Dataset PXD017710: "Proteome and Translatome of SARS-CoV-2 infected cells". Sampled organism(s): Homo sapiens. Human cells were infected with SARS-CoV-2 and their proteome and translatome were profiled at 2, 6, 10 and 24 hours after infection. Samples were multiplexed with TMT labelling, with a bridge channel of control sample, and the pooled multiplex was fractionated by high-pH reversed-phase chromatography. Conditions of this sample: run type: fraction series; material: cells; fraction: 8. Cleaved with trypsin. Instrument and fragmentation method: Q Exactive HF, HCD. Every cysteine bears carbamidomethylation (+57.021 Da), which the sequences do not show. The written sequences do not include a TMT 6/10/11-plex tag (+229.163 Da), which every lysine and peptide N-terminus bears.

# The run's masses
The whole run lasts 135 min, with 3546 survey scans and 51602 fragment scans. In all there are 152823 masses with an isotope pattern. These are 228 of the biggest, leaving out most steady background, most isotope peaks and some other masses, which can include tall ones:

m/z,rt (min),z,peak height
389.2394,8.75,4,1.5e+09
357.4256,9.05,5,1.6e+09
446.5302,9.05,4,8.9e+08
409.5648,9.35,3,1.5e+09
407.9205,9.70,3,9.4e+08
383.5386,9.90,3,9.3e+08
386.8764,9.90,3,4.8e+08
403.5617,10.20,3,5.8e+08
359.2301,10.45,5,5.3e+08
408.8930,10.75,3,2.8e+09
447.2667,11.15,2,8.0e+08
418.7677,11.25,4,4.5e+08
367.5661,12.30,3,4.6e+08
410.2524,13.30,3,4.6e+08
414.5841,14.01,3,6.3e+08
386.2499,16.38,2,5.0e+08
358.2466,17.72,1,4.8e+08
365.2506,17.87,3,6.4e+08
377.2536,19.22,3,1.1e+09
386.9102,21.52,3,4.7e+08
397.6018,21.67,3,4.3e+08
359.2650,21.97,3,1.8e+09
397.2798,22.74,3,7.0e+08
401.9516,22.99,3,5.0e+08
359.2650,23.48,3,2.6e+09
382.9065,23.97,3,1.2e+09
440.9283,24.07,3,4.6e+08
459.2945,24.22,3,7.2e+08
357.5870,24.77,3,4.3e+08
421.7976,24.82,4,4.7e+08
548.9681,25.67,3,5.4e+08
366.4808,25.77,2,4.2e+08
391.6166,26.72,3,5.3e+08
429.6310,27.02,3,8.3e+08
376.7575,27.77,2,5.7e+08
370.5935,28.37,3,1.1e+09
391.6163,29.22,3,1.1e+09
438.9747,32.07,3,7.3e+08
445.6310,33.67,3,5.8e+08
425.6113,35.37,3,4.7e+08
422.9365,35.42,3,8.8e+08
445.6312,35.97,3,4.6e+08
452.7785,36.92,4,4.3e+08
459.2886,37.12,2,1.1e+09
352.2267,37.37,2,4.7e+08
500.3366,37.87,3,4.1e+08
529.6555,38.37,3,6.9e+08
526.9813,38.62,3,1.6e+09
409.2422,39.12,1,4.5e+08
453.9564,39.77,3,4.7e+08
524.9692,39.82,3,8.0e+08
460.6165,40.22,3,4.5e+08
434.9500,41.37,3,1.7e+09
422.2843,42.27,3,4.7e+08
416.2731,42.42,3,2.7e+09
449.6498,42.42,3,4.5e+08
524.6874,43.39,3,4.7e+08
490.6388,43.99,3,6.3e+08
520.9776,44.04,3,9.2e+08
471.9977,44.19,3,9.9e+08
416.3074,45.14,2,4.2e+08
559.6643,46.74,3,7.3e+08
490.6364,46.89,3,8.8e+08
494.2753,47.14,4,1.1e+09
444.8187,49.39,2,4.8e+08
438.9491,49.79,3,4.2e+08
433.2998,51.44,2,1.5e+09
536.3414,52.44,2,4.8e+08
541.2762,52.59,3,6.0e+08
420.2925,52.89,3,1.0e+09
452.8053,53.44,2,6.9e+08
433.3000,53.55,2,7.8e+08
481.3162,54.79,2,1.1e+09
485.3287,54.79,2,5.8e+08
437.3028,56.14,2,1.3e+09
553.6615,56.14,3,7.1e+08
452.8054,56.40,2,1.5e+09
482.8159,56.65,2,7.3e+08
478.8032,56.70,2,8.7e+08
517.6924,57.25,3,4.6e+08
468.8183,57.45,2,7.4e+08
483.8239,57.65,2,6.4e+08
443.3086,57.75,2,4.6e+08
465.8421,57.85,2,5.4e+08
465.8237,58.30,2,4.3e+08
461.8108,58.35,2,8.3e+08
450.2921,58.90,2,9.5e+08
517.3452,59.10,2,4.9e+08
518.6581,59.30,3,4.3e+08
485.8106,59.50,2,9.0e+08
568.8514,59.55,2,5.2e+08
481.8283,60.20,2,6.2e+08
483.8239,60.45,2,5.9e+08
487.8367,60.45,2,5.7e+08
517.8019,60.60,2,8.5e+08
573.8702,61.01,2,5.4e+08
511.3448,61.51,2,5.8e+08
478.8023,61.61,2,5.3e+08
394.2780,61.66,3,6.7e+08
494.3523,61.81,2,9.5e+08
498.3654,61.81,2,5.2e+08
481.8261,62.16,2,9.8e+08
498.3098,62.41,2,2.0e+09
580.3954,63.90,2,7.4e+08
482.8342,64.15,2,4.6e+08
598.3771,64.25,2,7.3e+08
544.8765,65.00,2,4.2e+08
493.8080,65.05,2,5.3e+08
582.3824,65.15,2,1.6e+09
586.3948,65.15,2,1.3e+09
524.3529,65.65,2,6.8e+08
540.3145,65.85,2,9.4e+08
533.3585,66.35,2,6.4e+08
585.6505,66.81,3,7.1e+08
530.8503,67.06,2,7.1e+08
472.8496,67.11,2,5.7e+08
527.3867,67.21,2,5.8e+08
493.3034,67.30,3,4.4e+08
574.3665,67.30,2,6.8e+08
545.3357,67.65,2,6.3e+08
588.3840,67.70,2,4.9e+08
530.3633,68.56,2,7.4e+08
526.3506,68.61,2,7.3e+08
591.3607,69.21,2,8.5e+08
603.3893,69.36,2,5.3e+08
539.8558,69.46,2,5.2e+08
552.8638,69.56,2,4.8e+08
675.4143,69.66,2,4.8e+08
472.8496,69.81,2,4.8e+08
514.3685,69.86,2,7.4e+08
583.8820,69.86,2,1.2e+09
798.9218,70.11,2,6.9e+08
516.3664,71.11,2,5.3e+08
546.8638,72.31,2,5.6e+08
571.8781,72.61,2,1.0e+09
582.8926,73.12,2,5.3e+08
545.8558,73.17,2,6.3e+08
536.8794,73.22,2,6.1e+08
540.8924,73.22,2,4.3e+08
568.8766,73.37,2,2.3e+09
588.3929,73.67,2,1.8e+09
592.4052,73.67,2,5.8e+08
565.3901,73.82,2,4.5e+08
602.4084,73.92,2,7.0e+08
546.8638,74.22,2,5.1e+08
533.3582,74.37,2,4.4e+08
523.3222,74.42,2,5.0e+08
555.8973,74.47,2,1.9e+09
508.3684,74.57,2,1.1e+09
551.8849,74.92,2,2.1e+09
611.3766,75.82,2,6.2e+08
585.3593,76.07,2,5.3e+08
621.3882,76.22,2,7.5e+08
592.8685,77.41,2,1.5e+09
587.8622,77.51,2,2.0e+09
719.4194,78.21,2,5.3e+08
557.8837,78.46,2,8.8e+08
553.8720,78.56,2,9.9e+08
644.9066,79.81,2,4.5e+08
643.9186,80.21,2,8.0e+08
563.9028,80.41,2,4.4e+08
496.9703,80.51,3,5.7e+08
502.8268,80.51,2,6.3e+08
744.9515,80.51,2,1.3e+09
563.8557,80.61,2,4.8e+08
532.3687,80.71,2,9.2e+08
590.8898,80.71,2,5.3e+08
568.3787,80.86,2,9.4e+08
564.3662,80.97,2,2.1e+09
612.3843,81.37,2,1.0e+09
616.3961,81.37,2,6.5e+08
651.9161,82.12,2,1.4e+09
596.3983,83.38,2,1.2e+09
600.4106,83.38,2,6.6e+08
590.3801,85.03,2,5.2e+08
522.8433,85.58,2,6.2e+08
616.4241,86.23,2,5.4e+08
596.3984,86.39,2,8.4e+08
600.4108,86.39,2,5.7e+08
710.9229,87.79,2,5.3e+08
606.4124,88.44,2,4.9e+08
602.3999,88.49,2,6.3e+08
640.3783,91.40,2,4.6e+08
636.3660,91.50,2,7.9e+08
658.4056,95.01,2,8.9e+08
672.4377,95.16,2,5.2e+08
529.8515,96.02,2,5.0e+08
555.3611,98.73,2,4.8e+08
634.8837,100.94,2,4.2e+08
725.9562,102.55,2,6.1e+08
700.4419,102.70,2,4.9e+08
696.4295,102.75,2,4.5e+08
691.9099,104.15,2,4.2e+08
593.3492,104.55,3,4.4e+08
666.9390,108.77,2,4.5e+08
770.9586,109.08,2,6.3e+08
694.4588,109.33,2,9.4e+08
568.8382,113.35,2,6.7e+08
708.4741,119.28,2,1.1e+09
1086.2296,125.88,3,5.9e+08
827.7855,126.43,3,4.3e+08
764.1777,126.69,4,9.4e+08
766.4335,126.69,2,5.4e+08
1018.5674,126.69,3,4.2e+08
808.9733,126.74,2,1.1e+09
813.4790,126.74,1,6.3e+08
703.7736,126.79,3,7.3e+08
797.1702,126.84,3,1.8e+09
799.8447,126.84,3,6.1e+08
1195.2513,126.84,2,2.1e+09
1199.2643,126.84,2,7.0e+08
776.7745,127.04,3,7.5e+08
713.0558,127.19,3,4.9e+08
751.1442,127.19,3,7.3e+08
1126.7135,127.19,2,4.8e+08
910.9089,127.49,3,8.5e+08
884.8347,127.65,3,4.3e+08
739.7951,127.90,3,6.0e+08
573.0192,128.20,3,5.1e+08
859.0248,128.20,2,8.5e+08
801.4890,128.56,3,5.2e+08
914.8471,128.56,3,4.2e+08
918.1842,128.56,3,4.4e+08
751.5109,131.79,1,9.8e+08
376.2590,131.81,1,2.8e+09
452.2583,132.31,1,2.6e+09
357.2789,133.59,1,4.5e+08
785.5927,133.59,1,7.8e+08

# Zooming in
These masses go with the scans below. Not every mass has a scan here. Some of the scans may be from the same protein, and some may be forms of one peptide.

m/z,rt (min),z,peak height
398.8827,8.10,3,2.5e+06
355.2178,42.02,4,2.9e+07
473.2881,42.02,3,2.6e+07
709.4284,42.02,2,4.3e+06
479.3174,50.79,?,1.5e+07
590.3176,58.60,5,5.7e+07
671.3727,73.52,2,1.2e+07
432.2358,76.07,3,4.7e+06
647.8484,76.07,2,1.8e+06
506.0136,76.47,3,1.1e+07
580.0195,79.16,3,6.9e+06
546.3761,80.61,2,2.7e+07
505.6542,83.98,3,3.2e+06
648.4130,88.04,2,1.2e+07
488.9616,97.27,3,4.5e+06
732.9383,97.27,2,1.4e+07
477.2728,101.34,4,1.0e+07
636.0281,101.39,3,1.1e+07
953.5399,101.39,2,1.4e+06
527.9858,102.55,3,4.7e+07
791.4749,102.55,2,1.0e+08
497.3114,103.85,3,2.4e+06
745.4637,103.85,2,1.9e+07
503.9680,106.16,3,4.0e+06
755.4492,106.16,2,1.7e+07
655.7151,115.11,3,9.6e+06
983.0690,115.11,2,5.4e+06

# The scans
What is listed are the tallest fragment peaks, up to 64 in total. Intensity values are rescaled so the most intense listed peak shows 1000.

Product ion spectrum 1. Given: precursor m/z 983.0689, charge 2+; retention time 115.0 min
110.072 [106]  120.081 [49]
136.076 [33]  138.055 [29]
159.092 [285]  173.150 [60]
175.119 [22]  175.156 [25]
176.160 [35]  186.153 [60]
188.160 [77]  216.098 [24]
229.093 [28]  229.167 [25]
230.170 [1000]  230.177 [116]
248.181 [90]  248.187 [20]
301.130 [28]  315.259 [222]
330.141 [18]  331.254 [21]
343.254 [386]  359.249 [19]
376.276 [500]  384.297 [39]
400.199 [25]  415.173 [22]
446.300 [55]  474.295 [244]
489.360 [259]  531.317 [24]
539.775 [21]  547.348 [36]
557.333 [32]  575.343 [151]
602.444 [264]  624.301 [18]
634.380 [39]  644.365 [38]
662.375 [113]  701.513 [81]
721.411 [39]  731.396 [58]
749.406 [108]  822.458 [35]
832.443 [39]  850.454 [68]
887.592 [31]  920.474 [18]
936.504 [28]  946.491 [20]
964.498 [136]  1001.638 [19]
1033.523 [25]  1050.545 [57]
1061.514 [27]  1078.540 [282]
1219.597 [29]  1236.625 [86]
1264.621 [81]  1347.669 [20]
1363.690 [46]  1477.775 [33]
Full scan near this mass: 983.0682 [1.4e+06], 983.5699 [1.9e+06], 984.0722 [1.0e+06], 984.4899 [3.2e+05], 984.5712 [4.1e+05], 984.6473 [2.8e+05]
Identified fragments:
  376.276 y1
  489.360 y2
  602.444 y3
  701.513 y4
  887.592 y5
  1001.638 y6
  343.254 b1
  474.295 b2
  575.343 b3
  662.375 b4
  749.406 b5
  850.454 b6
  964.498 b7
  1078.540 b8
  1264.621 b9
  1363.690 b10
  359.249 y1-NH3
  557.333 b3-H2O
  644.365 b4-H2O
  731.396 b5-H2O
  832.443 b6-H2O
  946.491 b7-H2O
  1061.514 b8-NH3
  315.259 a1
  446.300 a2
  547.348 a3
  634.380 a4
  721.411 a5
  822.458 a6
  936.504 a7
  1050.545 a8
  1236.625 a9
  216.098 internal TN
  229.093 internal NN
  301.130 internal NW
  330.141 internal TNN
  400.199 internal NWV
  415.173 internal NNW
  159.092 immonium W
  230.170 intact tag
Interpretation: LMTSSTNNWVLIK
Confidence in the match: confident, 99%
Protein: AP-3 complex subunit delta-1 (AP3D1, O14617)

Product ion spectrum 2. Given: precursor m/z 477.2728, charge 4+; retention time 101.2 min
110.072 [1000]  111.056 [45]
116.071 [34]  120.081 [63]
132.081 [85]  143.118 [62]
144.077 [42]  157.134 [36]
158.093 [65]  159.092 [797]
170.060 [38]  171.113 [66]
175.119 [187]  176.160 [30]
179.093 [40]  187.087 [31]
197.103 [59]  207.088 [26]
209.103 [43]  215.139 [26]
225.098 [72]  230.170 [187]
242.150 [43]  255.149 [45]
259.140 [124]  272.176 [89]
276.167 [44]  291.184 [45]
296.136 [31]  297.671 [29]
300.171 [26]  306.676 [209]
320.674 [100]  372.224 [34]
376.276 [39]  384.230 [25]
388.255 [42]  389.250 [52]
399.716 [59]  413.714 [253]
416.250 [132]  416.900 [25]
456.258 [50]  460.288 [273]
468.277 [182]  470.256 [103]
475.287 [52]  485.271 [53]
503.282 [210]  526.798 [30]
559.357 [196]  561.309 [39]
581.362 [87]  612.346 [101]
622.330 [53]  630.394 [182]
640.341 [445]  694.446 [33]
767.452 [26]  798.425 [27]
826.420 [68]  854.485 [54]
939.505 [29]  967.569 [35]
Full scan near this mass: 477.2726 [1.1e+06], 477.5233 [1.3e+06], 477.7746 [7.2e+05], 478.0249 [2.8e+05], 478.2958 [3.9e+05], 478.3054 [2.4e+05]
Identified fragments:
  175.119 y1
  276.167 y2
  389.250 y3
  460.288 y4
  559.357 y5
  630.394 y6
  767.452 y7
  384.230 y7²⁺
  854.485 y8
  967.569 y9
  416.250 b1
  503.282 b2
  640.341 b3
  320.674 b3²⁺
  826.420 b4
  413.714 b4²⁺
  939.505 b5
  470.256 b5²⁺
  526.798 b6²⁺
  158.093 y1-NH3
  259.140 y2-NH3
  372.224 y3-NH3
  485.271 b2-H2O
  622.330 b3-H2O
  561.309 b7-H2O²⁺
  388.255 a1
  475.287 a2
  612.346 a3
  798.425 a4
  143.118 internal AV-CO
  171.113 internal AV
  197.103 internal SH-CO
  207.088 internal SH-H2O
  209.103 internal HA
  215.139 internal LT
  225.098 internal SH
  242.150 internal AVA
  272.176 internal WI-CO
  296.136 internal SHA
  300.171 internal WI
  110.072 immonium H
  159.092 immonium W
  230.170 intact tag
Interpretation: WSHWILSHAVALTR
Confidence in the match: confident, 99%
Protein: Argininosuccinate lyase (ASL, P04424)

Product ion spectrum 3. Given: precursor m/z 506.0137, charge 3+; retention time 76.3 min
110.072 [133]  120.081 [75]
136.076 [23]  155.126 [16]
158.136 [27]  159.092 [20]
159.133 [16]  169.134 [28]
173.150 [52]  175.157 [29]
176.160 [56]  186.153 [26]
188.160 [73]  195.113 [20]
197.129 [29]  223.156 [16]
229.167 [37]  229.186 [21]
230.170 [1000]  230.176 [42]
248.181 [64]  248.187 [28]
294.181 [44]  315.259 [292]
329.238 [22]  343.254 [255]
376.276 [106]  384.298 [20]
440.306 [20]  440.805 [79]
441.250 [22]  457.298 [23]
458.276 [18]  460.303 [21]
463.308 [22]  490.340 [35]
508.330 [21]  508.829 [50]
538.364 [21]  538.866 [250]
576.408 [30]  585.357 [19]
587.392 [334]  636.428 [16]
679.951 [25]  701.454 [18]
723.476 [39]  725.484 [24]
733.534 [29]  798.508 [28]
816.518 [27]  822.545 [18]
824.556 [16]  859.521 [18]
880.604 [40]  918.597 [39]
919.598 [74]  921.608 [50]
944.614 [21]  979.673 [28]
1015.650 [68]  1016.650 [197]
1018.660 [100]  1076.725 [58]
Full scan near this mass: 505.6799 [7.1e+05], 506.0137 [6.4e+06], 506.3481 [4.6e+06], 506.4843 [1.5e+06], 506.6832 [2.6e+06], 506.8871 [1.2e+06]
Identified fragments:
  376.276 y1
  733.534 y2
  880.604 y3
  440.805 y3²⁺
  979.673 y4
  490.340 y4²⁺
  1076.725 y5
  538.866 y5²⁺
  587.392 y6²⁺
  343.254 b1
  440.306 b2
  636.428 b4
  315.259 a1
  294.181 internal PPV
  441.250 internal PPVF
  701.454 internal PVFK
  798.508 internal PPVFK
  120.081 immonium F
  230.170 intact tag
Interpretation: LPPVFKK
Confidence in the match: confident, 99%
Protein: 3-ketoacyl-CoA thiolase, mitochondrial (ACAA2, P42765)

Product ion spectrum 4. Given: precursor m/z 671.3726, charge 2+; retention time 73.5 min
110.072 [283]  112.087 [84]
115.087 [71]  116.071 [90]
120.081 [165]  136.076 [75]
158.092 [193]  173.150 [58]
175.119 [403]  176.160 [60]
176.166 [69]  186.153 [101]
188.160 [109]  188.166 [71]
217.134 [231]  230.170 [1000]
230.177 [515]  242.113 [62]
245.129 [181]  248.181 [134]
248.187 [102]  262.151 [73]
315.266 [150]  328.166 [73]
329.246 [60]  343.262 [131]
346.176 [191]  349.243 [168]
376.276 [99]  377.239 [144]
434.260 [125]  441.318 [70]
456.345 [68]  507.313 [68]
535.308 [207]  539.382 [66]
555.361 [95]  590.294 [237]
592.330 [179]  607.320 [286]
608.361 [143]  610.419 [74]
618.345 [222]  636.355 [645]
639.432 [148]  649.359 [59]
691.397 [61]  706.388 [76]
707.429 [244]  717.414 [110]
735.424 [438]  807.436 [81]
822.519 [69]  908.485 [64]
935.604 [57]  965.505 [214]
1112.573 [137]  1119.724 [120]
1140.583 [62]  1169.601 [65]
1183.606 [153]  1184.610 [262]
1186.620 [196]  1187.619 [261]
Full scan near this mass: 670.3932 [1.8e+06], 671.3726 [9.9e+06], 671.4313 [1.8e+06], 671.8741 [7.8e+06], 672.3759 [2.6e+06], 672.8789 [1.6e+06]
Identified fragments:
  175.119 y1
  262.151 y2
  607.320 y5
  706.388 y6
  807.436 y7
  908.485 y8
  965.505 y9
  377.239 b1
  434.260 b2
  535.308 b3
  636.355 b4
  735.424 b5
  158.092 y1-NH3
  346.176 y3-NH3
  590.294 y5-NH3
  618.345 b4-H2O
  717.414 b5-H2O
  349.243 a1
  507.313 a3
  608.361 a4
  707.429 a5
  112.087 immonium R-NH3
  120.081 immonium F
  230.170 intact tag
Interpretation: FGTTVPFTSR
Confidence in the match: confident, 99%
Protein: Protein PALS2 (PALS2, Q9NZW5)

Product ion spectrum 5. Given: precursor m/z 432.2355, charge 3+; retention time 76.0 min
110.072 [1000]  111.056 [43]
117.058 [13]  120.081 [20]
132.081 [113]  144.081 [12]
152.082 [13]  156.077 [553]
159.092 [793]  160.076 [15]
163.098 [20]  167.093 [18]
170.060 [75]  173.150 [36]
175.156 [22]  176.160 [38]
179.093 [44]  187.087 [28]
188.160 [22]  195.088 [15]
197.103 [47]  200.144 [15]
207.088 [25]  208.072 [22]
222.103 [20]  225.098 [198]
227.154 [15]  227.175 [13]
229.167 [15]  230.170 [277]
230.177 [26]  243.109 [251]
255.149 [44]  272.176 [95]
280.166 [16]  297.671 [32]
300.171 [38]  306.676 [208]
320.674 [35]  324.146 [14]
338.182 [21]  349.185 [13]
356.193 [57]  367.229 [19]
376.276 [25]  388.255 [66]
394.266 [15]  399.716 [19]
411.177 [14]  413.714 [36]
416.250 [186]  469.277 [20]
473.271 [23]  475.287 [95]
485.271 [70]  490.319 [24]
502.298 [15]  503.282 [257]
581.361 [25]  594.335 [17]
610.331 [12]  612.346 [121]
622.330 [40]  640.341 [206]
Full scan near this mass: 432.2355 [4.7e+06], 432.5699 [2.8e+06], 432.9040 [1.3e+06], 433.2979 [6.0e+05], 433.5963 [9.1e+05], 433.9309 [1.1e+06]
Against scan 2, the neutral mass is about 611.38 Da lighter. The peaks in common include scan 2's b1, b2, b3, b3²⁺ and b4²⁺. Shifted by that mass: scan 2's y7 to 156.077 (y1 here), y8 to 243.109 (y2 here), y9 to 356.193 (y3 here).
Identified fragments:
  156.077 y1
  243.109 y2
  356.193 y3
  469.277 y4
  416.250 b1
  503.282 b2
  640.341 b3
  320.674 b3²⁺
  413.714 b4²⁺
  225.098 y2-H2O
  338.182 y3-H2O
  485.271 b2-H2O
  622.330 b3-H2O
  388.255 a1
  475.287 a2
  612.346 a3
  227.175 internal IL
  272.176 internal WI-CO
  300.171 internal WI
  324.146 internal HW
  411.177 internal SHW
  110.072 immonium H
  159.092 immonium W
  230.170 intact tag
Interpretation: WSHWILSH
Confidence in the match: confident, 99%
Protein: Argininosuccinate lyase (ASL, P04424)

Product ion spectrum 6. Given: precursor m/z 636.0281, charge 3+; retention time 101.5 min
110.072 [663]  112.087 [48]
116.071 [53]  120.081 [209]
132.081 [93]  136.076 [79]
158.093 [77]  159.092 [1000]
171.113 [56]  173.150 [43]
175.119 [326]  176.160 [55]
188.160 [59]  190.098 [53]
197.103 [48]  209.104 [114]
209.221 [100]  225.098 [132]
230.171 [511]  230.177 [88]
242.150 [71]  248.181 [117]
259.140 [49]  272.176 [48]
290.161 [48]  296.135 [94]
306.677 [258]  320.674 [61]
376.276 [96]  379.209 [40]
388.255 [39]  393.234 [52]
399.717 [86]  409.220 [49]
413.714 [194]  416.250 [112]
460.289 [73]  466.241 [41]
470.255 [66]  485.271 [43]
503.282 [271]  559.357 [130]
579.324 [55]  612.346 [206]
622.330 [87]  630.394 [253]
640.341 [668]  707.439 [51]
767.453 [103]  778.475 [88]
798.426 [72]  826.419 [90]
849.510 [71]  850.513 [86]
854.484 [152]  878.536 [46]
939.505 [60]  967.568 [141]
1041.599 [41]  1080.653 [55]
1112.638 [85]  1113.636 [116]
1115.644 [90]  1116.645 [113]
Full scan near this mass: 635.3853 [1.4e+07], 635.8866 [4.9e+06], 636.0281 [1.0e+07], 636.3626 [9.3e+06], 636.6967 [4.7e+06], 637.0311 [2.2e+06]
The same neutral mass as scan 2, at another charge and at about the same time. Shared peaks include that scan's b5²⁺, y1, y4, y5, y6, y7, y8 and y9.
Identified fragments:
  175.119 y1
  460.289 y4
  559.357 y5
  630.394 y6
  767.453 y7
  854.484 y8
  967.568 y9
  1080.653 y10
  416.250 b1
  503.282 b2
  640.341 b3
  320.674 b3²⁺
  826.419 b4
  413.714 b4²⁺
  939.505 b5
  470.255 b5²⁺
  158.093 y1-NH3
  259.140 y2-NH3
  485.271 b2-H2O
  622.330 b3-H2O
  388.255 a1
  612.346 a3
  798.426 a4
  171.113 internal AV
  197.103 internal SH-CO
  209.104 internal HA
  225.098 internal SH
  242.150 internal AVA
  296.135 internal SHA
  379.209 internal HAVA
  409.220 internal LSHA
  110.072 immonium H
  112.087 immonium R-NH3
  159.092 immonium W
  230.171 intact tag
Interpretation: WSHWILSHAVALTR
Confidence in the match: confident, 99%
Protein: Argininosuccinate lyase (ASL, P04424)

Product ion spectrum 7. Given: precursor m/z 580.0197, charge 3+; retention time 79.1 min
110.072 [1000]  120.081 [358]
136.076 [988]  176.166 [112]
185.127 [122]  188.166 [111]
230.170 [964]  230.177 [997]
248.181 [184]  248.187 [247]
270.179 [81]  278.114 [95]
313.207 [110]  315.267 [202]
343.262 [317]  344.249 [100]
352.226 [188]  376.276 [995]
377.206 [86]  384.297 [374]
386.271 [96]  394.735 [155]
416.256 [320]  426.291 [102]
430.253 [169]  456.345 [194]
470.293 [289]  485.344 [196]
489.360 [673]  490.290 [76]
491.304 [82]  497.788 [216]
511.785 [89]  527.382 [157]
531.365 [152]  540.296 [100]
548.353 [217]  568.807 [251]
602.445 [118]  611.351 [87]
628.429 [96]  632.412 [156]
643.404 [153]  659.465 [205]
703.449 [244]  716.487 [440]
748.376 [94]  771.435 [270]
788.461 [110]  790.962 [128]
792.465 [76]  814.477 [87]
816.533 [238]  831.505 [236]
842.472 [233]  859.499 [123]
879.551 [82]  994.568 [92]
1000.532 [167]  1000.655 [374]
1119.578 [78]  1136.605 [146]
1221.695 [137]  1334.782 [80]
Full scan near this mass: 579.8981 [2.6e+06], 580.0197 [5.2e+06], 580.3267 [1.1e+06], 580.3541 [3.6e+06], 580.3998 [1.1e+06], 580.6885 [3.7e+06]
Identified fragments:
  376.276 y1
  489.360 y2
  602.445 y3
  659.465 y4
  716.487 y5
  879.551 y6
  386.271 b1
  788.461 b5
  394.735 b5²⁺
  859.499 b6
  430.253 b6²⁺
  511.785 b7²⁺
  540.296 b8²⁺
  1136.605 b9
  568.807 b9²⁺
  470.293 b2-NH3
  771.435 b5-NH3
  842.472 b6-NH3
  1119.578 b9-NH3
  831.505 a6
  278.114 internal YGG
  120.081 immonium F
  136.076 immonium Y
  230.170 intact tag
Interpretation: RTPFGAYGGLLK
Confidence in the match: confident, 99%
Protein: 3-ketoacyl-CoA thiolase, mitochondrial (ACAA2, P42765)

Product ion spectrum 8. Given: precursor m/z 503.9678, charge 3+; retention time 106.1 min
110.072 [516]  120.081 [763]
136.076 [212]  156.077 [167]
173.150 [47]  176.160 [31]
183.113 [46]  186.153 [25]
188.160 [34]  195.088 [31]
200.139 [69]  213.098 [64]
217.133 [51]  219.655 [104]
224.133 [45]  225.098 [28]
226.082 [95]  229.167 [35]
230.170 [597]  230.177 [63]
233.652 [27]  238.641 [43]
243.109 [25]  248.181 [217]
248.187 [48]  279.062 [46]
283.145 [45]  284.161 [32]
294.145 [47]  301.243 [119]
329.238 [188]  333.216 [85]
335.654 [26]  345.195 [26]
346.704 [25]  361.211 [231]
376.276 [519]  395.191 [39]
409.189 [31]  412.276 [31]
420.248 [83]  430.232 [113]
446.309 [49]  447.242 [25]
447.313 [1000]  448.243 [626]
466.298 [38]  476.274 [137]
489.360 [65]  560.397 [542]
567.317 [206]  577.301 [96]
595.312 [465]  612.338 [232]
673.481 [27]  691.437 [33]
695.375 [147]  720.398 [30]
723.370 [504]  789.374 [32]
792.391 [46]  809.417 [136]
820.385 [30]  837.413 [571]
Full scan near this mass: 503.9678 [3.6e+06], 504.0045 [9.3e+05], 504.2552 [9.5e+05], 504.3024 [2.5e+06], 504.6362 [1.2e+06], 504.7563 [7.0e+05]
Identified fragments:
  376.276 y1
  447.313 y2
  560.397 y3
  673.481 y4
  361.211 b1
  448.243 b2
  595.312 b3
  723.370 b4
  837.413 b5
  430.232 b2-H2O
  577.301 b3-H2O
  820.385 b5-NH3
  333.216 a1
  420.248 a2
  567.317 a3
  695.375 a4
  809.417 a5
  243.109 internal QN
  120.081 immonium F
  230.170 intact tag
Interpretation: MSFQNLLAK
Confidence in the match: confident, 99%
Protein: AP-3 complex subunit delta-1 (AP3D1, O14617)

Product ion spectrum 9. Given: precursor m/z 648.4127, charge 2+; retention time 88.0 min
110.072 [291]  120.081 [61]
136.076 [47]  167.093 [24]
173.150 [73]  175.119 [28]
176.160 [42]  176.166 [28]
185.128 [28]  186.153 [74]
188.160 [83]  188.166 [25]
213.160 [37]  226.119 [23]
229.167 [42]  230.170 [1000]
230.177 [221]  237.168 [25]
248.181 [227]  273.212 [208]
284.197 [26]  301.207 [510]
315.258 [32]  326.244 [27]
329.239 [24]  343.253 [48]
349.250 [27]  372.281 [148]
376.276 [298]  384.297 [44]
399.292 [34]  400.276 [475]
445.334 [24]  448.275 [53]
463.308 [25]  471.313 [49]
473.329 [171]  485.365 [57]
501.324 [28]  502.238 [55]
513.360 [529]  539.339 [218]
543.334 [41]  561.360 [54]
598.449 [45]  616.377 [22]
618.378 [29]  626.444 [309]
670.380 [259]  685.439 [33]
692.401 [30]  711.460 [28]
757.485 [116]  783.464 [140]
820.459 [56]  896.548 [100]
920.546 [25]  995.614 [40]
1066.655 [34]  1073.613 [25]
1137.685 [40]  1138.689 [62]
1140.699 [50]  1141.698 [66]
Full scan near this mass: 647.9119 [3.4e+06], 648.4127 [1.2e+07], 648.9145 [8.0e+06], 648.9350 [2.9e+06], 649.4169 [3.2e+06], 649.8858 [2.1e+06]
Identified fragments:
  376.276 y1
  539.339 y2
  670.380 y3
  783.464 y4
  896.548 y5
  995.614 y6
  301.207 b1
  400.276 b2
  513.360 b3
  626.444 b4
  757.485 b5
  920.546 b6
  273.212 a1
  372.281 a2
  485.365 a3
  598.449 a4
  213.160 internal VL
  326.244 internal VLI
  136.076 immonium Y
  230.170 intact tag
Interpretation: AVLIMYK
Confidence in the match: confident, 99%
Protein: AP-3 complex subunit delta-1 (AP3D1, O14617)

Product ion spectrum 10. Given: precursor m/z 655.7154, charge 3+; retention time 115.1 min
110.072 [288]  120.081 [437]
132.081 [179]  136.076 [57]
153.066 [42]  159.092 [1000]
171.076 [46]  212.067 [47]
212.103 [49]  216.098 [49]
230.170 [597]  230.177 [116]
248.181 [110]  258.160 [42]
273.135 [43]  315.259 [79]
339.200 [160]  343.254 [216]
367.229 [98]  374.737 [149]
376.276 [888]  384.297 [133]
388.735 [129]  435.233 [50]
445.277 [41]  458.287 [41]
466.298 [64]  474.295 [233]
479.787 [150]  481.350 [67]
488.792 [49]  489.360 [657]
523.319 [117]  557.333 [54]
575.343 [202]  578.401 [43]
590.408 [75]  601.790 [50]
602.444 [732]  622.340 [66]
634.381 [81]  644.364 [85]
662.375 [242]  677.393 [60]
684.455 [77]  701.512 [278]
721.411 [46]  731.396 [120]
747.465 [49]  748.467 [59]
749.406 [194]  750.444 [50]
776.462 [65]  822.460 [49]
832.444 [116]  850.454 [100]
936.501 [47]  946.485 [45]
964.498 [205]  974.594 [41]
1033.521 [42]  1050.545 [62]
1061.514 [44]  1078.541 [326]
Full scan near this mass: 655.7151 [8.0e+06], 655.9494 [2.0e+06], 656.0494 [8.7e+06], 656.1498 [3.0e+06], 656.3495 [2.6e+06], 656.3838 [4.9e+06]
Same neutral mass as scan 1, at another charge and at about the same time. Recurring here: that scan's b5, b6, b7, b8, y1, y2, y3 and y4.
Identified fragments:
  376.276 y1
  489.360 y2
  602.444 y3
  701.512 y4
  343.254 b1
  474.295 b2
  575.343 b3
  662.375 b4
  749.406 b5
  850.454 b6
  964.498 b7
  1078.541 b8
  557.333 b3-H2O
  644.364 b4-H2O
  731.396 b5-H2O
  832.444 b6-H2O
  946.485 b7-H2O
  1061.514 b8-NH3
  315.259 a1
  634.381 a4
  721.411 a5
  822.460 a6
  936.501 a7
  1050.545 a8
  216.098 internal TN
  159.092 immonium W
  230.170 intact tag
Interpretation: LMTSSTNNWVLIK
Confidence in the match: confident, 99%
Protein: AP-3 complex subunit delta-1 (AP3D1, O14617)

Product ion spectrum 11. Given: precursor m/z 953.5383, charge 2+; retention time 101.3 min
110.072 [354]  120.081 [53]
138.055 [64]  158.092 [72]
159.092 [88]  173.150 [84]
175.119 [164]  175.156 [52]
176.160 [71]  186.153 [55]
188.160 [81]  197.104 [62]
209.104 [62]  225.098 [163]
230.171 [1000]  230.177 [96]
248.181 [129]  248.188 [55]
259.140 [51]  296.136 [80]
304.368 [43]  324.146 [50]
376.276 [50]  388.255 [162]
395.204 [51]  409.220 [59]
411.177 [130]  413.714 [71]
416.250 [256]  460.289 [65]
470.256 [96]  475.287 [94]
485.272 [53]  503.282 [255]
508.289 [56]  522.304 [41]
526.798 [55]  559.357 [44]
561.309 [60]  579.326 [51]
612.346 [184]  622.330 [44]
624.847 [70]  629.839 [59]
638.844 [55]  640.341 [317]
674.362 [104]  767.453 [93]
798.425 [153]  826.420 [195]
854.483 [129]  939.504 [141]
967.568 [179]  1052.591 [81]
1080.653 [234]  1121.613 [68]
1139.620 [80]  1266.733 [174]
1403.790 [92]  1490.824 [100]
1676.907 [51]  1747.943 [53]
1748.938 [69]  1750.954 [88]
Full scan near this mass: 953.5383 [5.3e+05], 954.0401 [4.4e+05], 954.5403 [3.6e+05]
The same neutral mass as scan 2, at another charge and at about the same time. Shared peaks include scan 2's b4, b5, y1, y4, y5, y7, y8 and y9.
Identified fragments:
  175.119 y1
  460.289 y4
  559.357 y5
  767.453 y7
  854.483 y8
  967.568 y9
  1080.653 y10
  1266.733 y11
  1403.790 y12
  1490.824 y13
  416.250 b1
  503.282 b2
  640.341 b3
  826.420 b4
  939.504 b5
  1052.591 b6
  1139.620 b7
  638.844 b8²⁺
  674.362 b9²⁺
  158.092 y1-NH3
  259.140 y2-NH3
  485.272 b2-H2O
  622.330 b3-H2O
  1121.613 b7-H2O
  561.309 b7-H2O²⁺
  629.839 b8-H2O²⁺
  388.255 a1
  475.287 a2
  612.346 a3
  798.425 a4
  197.104 internal SH-CO
  209.104 internal HA
  225.098 internal SH
  296.136 internal SHA
  324.146 internal HW
  395.204 internal SHAV
  409.220 internal LSHA
  411.177 internal SHW
  110.072 immonium H
  159.092 immonium W
  230.171 intact tag
Interpretation: WSHWILSHAVALTR
Confidence in the match: confident, 99%
Protein: Argininosuccinate lyase (ASL, P04424)

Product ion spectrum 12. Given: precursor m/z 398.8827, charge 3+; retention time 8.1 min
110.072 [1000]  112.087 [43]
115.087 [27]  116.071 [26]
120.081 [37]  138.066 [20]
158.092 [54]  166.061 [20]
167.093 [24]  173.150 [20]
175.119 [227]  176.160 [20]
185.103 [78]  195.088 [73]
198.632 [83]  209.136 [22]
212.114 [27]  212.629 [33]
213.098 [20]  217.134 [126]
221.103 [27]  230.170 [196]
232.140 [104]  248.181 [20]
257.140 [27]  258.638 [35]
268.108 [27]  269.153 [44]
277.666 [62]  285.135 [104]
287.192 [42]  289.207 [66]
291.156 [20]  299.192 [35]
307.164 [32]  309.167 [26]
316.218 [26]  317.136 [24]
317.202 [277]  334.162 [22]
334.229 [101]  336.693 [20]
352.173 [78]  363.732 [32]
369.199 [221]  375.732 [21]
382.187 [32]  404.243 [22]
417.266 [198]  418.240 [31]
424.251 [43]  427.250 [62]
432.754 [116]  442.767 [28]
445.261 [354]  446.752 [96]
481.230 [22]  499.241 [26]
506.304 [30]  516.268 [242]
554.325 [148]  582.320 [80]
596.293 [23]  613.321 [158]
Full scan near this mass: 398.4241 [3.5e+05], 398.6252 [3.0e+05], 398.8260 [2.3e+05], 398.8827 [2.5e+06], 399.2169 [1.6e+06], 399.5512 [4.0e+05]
Identified fragments:
  175.119 y1
  232.140 y2
  369.199 y3
  185.103 y3²⁺
  516.268 y4
  258.638 y4²⁺
  613.321 y5
  307.164 y5²⁺
  317.202 b1
  445.261 b2
  582.320 b3
  158.092 y1-NH3
  352.173 y3-NH3
  499.241 y4-NH3
  596.293 y5-NH3
  427.250 b2-H2O
  289.207 a1
  417.266 a2
  554.325 a3
  167.093 internal HG-CO
  195.088 internal HG
  257.140 internal FH-CO
  285.135 internal FH
  382.187 internal HPF
  110.072 immonium H
  112.087 immonium R-NH3
  120.081 immonium F
  230.170 intact tag
Interpretation: SQHPFHGR
Confidence in the match: confident, 99%
Protein: Ubiquitin carboxyl-terminal hydrolase 30 (USP30, Q70CQ3)

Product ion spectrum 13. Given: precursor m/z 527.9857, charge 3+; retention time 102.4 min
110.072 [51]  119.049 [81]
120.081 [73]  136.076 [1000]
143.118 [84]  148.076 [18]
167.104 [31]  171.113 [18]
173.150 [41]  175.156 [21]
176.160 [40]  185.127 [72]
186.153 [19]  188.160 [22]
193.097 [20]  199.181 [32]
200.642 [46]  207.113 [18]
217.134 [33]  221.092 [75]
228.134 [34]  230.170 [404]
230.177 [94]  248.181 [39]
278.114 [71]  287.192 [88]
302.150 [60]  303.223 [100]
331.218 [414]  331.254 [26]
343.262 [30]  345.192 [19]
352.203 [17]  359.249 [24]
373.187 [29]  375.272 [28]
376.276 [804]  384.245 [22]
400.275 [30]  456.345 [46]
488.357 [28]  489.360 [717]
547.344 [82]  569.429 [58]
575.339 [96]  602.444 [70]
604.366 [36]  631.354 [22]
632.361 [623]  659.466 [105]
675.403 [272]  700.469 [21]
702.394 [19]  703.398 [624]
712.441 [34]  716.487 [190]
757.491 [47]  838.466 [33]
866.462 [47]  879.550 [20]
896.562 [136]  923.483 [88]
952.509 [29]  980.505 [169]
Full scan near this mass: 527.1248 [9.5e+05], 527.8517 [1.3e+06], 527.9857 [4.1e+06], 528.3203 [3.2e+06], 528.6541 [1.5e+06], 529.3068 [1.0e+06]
Against scan 7, this peptide measures about 156.10 Da lighter. Shared peaks include scan 7's y1, y2, y3, y4, y5 and y6. Shifted by that mass: that scan's b5 to 632.361 (b4 here), b6 to 703.398 (b5 here), b9 to 980.505 (b8 here).
Identified fragments:
  376.276 y1
  489.360 y2
  602.444 y3
  659.466 y4
  716.487 y5
  879.550 y6
  331.218 b1
  575.339 b3
  632.361 b4
  703.398 b5
  866.462 b6
  923.483 b7
  980.505 b8
  359.249 y1-NH3
  303.223 a1
  400.275 a2
  547.344 a3
  604.366 a4
  675.403 a5
  838.466 a6
  952.509 a8
  143.118 internal GL-CO
  171.113 internal GL
  193.097 internal YG-CO
  221.092 internal YG
  228.134 internal GGL
  278.114 internal YGG
  302.150 internal PFG
  373.187 internal PFGA
  120.081 immonium F
  136.076 immonium Y
  230.170 intact tag
Interpretation: TPFGAYGGLLK
Confidence in the match: confident, 99%
Protein: 3-ketoacyl-CoA thiolase, mitochondrial (ACAA2, P42765)

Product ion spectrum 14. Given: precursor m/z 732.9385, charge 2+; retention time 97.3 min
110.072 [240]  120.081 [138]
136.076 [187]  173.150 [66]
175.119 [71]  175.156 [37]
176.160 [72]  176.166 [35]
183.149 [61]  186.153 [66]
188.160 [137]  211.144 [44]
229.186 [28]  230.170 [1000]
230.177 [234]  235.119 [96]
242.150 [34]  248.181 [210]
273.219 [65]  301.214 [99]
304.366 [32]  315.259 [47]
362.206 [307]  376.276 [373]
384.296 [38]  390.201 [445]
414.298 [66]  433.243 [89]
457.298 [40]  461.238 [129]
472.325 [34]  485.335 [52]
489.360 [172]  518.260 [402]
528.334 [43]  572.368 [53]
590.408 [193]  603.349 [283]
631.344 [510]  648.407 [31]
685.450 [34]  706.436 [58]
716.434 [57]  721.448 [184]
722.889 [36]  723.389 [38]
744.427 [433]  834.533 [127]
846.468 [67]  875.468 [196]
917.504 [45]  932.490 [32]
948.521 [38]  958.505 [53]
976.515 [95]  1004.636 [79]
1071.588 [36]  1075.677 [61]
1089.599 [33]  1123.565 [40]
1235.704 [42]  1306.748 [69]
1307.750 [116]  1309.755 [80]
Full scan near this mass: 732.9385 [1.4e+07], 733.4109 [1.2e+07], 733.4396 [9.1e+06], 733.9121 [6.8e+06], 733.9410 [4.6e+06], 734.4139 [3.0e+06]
Identified fragments:
  376.276 y1
  489.360 y2
  590.408 y3
  721.448 y4
  834.533 y5
  1004.636 y7
  1075.677 y8
  390.201 b1
  461.238 b2
  518.260 b3
  631.344 b4
  744.427 b5
  875.468 b6
  976.515 b7
  1089.599 b8
  958.505 b7-H2O
  1071.588 b8-H2O
  362.206 a1
  433.243 a2
  603.349 a4
  716.434 a5
  948.521 a7
  242.150 internal AGL
  230.170 intact tag
Interpretation: CAGLLMTLK
Confidence in the match: confident, 99%
Protein: Argininosuccinate lyase (ASL, P04424)

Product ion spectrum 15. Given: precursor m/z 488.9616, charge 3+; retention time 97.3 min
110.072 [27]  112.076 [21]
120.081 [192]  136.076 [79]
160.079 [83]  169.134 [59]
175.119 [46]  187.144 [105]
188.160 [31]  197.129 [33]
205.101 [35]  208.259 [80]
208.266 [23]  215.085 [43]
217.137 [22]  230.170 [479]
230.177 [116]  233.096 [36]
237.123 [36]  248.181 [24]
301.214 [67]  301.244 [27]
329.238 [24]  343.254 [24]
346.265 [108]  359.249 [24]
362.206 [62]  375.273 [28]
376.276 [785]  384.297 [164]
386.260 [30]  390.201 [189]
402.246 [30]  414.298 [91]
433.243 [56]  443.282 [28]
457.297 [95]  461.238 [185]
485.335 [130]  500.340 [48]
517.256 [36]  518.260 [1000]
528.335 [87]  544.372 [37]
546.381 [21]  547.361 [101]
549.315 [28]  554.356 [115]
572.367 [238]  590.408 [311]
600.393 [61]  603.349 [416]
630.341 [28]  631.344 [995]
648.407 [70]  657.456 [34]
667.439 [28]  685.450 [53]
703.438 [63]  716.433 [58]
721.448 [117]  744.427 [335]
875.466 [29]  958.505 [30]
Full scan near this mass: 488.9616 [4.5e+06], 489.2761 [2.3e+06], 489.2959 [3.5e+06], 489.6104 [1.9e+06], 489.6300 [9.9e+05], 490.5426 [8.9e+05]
The same neutral mass as scan 14, at another charge and at about the same time. Shared peaks include that scan's b2, b3, b4, b5, b6, y1, y3 and y4.
Identified fragments:
  376.276 y1
  590.408 y3
  721.448 y4
  390.201 b1
  461.238 b2
  518.260 b3
  631.344 b4
  744.427 b5
  875.466 b6
  359.249 y1-NH3
  703.438 y4-H2O
  958.505 b7-H2O
  362.206 a1
  433.243 a2
  603.349 a4
  716.433 a5
  205.101 internal MT-CO
  215.085 internal MT-H2O
  233.096 internal MT
  230.170 intact tag
Interpretation: CAGLLMTLK
Confidence in the match: confident, 99%
Protein: Argininosuccinate lyase (ASL, P04424)

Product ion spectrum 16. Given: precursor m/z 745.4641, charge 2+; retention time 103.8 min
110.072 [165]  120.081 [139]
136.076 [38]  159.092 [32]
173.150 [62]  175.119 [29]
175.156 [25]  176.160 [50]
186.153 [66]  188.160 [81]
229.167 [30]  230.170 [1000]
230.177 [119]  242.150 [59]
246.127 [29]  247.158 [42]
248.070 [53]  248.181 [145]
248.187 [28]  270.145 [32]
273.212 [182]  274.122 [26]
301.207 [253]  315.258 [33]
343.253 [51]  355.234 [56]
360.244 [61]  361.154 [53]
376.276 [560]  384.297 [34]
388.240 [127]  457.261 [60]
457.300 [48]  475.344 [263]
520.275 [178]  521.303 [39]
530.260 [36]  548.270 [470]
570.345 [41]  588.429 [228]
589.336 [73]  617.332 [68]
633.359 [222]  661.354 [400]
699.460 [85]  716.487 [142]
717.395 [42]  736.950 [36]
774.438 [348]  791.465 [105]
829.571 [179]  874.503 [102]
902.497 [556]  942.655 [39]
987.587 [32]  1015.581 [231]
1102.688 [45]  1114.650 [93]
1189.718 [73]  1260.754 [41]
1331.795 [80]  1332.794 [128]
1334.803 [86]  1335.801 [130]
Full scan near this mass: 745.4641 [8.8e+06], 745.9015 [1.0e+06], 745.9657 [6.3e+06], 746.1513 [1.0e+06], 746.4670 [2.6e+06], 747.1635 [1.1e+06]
Identified fragments:
  376.276 y1
  475.344 y2
  588.429 y3
  716.487 y4
  829.571 y5
  942.655 y6
  1102.688 y7
  1189.718 y8
  301.207 b1
  388.240 b2
  548.270 b3
  661.354 b4
  774.438 b5
  902.497 b6
  1015.581 b7
  1114.650 b8
  699.460 y4-NH3
  530.260 b3-H2O
  273.212 a1
  360.244 a2
  520.275 a3
  633.359 a4
  874.503 a6
  987.587 a7
  736.950 p-NH3²⁺
  242.150 internal LQ
  246.127 internal CI-CO
  248.070 internal SC
  274.122 internal CI
  355.234 internal ILQ
  361.154 internal SCI
  230.170 intact tag
Interpretation: ASCILQLVK
Confidence in the match: confident, 99%
Protein: AP-3 complex subunit delta-1 (AP3D1, O14617)

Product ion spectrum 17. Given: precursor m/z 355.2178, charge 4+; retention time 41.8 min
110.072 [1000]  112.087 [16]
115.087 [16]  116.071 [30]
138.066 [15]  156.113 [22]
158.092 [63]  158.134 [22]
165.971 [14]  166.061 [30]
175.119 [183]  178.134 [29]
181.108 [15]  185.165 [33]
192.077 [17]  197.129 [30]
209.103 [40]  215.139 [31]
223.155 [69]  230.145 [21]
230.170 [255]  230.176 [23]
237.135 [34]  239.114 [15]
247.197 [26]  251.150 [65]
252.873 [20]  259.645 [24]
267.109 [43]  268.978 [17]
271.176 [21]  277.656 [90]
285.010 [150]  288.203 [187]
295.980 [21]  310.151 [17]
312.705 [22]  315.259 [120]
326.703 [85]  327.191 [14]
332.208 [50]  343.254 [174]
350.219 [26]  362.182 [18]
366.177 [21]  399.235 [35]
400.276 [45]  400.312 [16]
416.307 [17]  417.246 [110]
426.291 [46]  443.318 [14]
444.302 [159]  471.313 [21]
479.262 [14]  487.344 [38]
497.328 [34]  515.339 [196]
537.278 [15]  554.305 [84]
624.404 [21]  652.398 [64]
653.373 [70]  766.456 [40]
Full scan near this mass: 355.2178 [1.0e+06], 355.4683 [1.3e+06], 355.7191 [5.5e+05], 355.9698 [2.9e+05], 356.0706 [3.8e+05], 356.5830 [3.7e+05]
Identified fragments:
  175.119 y1
  288.203 y2
  417.246 y3
  554.305 y4
  277.656 y4²⁺
  653.373 y5
  327.191 y5²⁺
  766.456 y6
  343.254 b1
  444.302 b2
  515.339 b3
  652.398 b4
  326.703 b4²⁺
  158.092 y1-NH3
  271.176 y2-NH3
  399.235 y3-H2O
  537.278 y4-NH3
  426.291 b2-H2O
  497.328 b3-H2O
  315.259 a1
  416.307 a2
  487.344 a3
  624.404 a4
  181.108 internal AH-CO
  209.103 internal AH
  223.155 internal HL-CO
  237.135 internal VH
  239.114 internal HE-CO
  251.150 internal HL
  267.109 internal HE
  310.151 internal TAH
  350.219 internal HLV
  366.177 internal VHE
  479.262 internal LVHE
  110.072 immonium H
  112.087 immonium R-NH3
  230.170 intact tag
Interpretation: ITAHLVHELR
Confidence in the match: confident, 99%
Protein: 3-ketoacyl-CoA thiolase, mitochondrial (ACAA2, P42765)

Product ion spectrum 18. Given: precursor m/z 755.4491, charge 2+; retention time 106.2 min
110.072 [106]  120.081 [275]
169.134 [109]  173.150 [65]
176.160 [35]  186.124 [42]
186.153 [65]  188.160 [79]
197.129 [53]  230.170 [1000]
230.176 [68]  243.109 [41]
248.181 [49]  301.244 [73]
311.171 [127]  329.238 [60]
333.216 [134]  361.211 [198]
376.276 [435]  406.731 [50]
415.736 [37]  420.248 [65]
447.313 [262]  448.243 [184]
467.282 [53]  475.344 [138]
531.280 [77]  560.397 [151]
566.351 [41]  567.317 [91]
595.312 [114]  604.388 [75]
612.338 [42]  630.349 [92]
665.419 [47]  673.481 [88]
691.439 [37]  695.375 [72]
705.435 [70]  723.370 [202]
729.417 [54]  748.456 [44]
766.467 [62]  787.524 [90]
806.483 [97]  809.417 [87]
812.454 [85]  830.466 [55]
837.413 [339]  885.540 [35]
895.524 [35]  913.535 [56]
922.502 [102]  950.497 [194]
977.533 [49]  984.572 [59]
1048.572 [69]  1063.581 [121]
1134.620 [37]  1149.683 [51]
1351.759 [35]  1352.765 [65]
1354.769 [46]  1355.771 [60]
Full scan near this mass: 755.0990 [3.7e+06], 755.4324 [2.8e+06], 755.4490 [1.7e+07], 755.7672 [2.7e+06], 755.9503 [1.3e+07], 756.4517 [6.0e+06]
Same neutral mass as scan 8, at another charge and at about the same time. The peaks in common include scan 8's b2, b3, b4, b5, y1, y2, y3 and y4.
Identified fragments:
  376.276 y1
  447.313 y2
  560.397 y3
  673.481 y4
  787.524 y5
  1149.683 y8
  361.211 b1
  448.243 b2
  595.312 b3
  723.370 b4
  837.413 b5
  950.497 b6
  1063.581 b7
  1134.620 b8
  333.216 a1
  420.248 a2
  567.317 a3
  695.375 a4
  809.417 a5
  922.502 a6
  243.109 internal QN
  120.081 immonium F
  230.170 intact tag
Interpretation: MSFQNLLAK
Confidence in the match: confident, 99%
Protein: AP-3 complex subunit delta-1 (AP3D1, O14617)

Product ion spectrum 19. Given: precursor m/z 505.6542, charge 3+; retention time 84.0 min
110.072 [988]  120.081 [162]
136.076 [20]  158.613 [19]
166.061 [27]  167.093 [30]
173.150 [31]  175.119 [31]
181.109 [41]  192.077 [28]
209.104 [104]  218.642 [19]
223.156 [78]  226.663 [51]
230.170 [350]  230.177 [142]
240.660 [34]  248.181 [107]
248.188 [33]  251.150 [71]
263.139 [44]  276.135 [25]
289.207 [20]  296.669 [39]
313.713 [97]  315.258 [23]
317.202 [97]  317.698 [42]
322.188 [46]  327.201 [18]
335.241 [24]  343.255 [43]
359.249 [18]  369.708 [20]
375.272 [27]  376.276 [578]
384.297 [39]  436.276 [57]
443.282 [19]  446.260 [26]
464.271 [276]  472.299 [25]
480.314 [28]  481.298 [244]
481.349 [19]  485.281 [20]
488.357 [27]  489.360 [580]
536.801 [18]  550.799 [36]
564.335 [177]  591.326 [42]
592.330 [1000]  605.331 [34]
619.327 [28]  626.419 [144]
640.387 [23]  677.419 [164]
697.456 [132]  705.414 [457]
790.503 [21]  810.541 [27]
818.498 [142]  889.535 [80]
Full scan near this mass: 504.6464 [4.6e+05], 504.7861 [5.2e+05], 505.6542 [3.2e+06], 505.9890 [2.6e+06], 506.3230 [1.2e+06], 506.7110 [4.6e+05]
Identified fragments:
  376.276 y1
  489.360 y2
  626.419 y3
  313.713 y3²⁺
  697.456 y4
  810.541 y5
  317.202 b1
  464.271 b2
  592.330 b3
  705.414 b4
  818.498 b5
  889.535 b6
  359.249 y1-NH3
  446.260 b2-H2O
  289.207 a1
  436.276 a2
  564.335 a3
  677.419 a4
  790.503 a5
  181.109 internal AH-CO
  209.104 internal AH
  223.156 internal HL-CO
  251.150 internal HL
  276.135 internal FQ
  322.188 internal IAH
  110.072 immonium H
  120.081 immonium F
  230.170 intact tag
Interpretation: SFQIIAHLK
Confidence in the match: confident, 99%
Protein: Inhibitor of nuclear factor kappa-B kinase-interacting protein (IKBIP, Q70UQ0)

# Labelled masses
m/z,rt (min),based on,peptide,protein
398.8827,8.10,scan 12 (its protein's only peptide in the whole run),SQHPFHGR,USP30 (rests on one peptide)
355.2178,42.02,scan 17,ITAHLVHELR,ACAA2
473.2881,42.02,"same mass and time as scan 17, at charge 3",ITAHLVHELR,ACAA2
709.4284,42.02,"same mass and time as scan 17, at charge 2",ITAHLVHELR,ACAA2
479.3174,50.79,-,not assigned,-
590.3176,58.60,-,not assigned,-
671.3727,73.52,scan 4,FGTTVPFTSR,PALS2
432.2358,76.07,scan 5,WSHWILSH,ASL
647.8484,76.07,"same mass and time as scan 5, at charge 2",WSHWILSH,ASL
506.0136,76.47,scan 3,LPPVFKK,ACAA2
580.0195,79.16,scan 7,RTPFGAYGGLLK,ACAA2
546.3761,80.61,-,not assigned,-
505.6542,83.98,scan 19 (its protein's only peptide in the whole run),SFQIIAHLK,IKBIP (rests on one peptide)
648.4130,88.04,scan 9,AVLIMYK,AP3D1
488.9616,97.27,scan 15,CAGLLMTLK,ASL
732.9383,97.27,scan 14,CAGLLMTLK,ASL
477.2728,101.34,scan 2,WSHWILSHAVALTR,ASL
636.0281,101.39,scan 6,WSHWILSHAVALTR,ASL
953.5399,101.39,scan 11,WSHWILSHAVALTR,ASL
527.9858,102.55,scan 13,TPFGAYGGLLK,ACAA2
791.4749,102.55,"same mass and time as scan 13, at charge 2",TPFGAYGGLLK,ACAA2
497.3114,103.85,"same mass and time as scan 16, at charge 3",ASCILQLVK,AP3D1
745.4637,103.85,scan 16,ASCILQLVK,AP3D1
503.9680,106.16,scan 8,MSFQNLLAK,AP3D1
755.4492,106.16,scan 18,MSFQNLLAK,AP3D1
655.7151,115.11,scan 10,LMTSSTNNWVLIK,AP3D1
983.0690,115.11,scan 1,LMTSSTNNWVLIK,AP3D1

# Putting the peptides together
- Scans 1, 8, 9, 10, 16 and 18: 4 peptides of AP-3 complex subunit delta-1 (AP3D1, O14617). These scans cover residues 166-172, 228-240, 572-580 and 1079-1087 of its 1153 residues.
- Scans 2, 5, 6, 11, 14 and 15: 3 peptides of Argininosuccinate lyase (ASL, P04424). These scans cover residues 169-182 and 307-315 of its 464 residues.
- Scans 3, 7, 13 and 17: 4 peptides of 3-ketoacyl-CoA thiolase, mitochondrial (ACAA2, P42765). These scans cover residues 14-25, 235-241 and 361-370 of its 397 residues.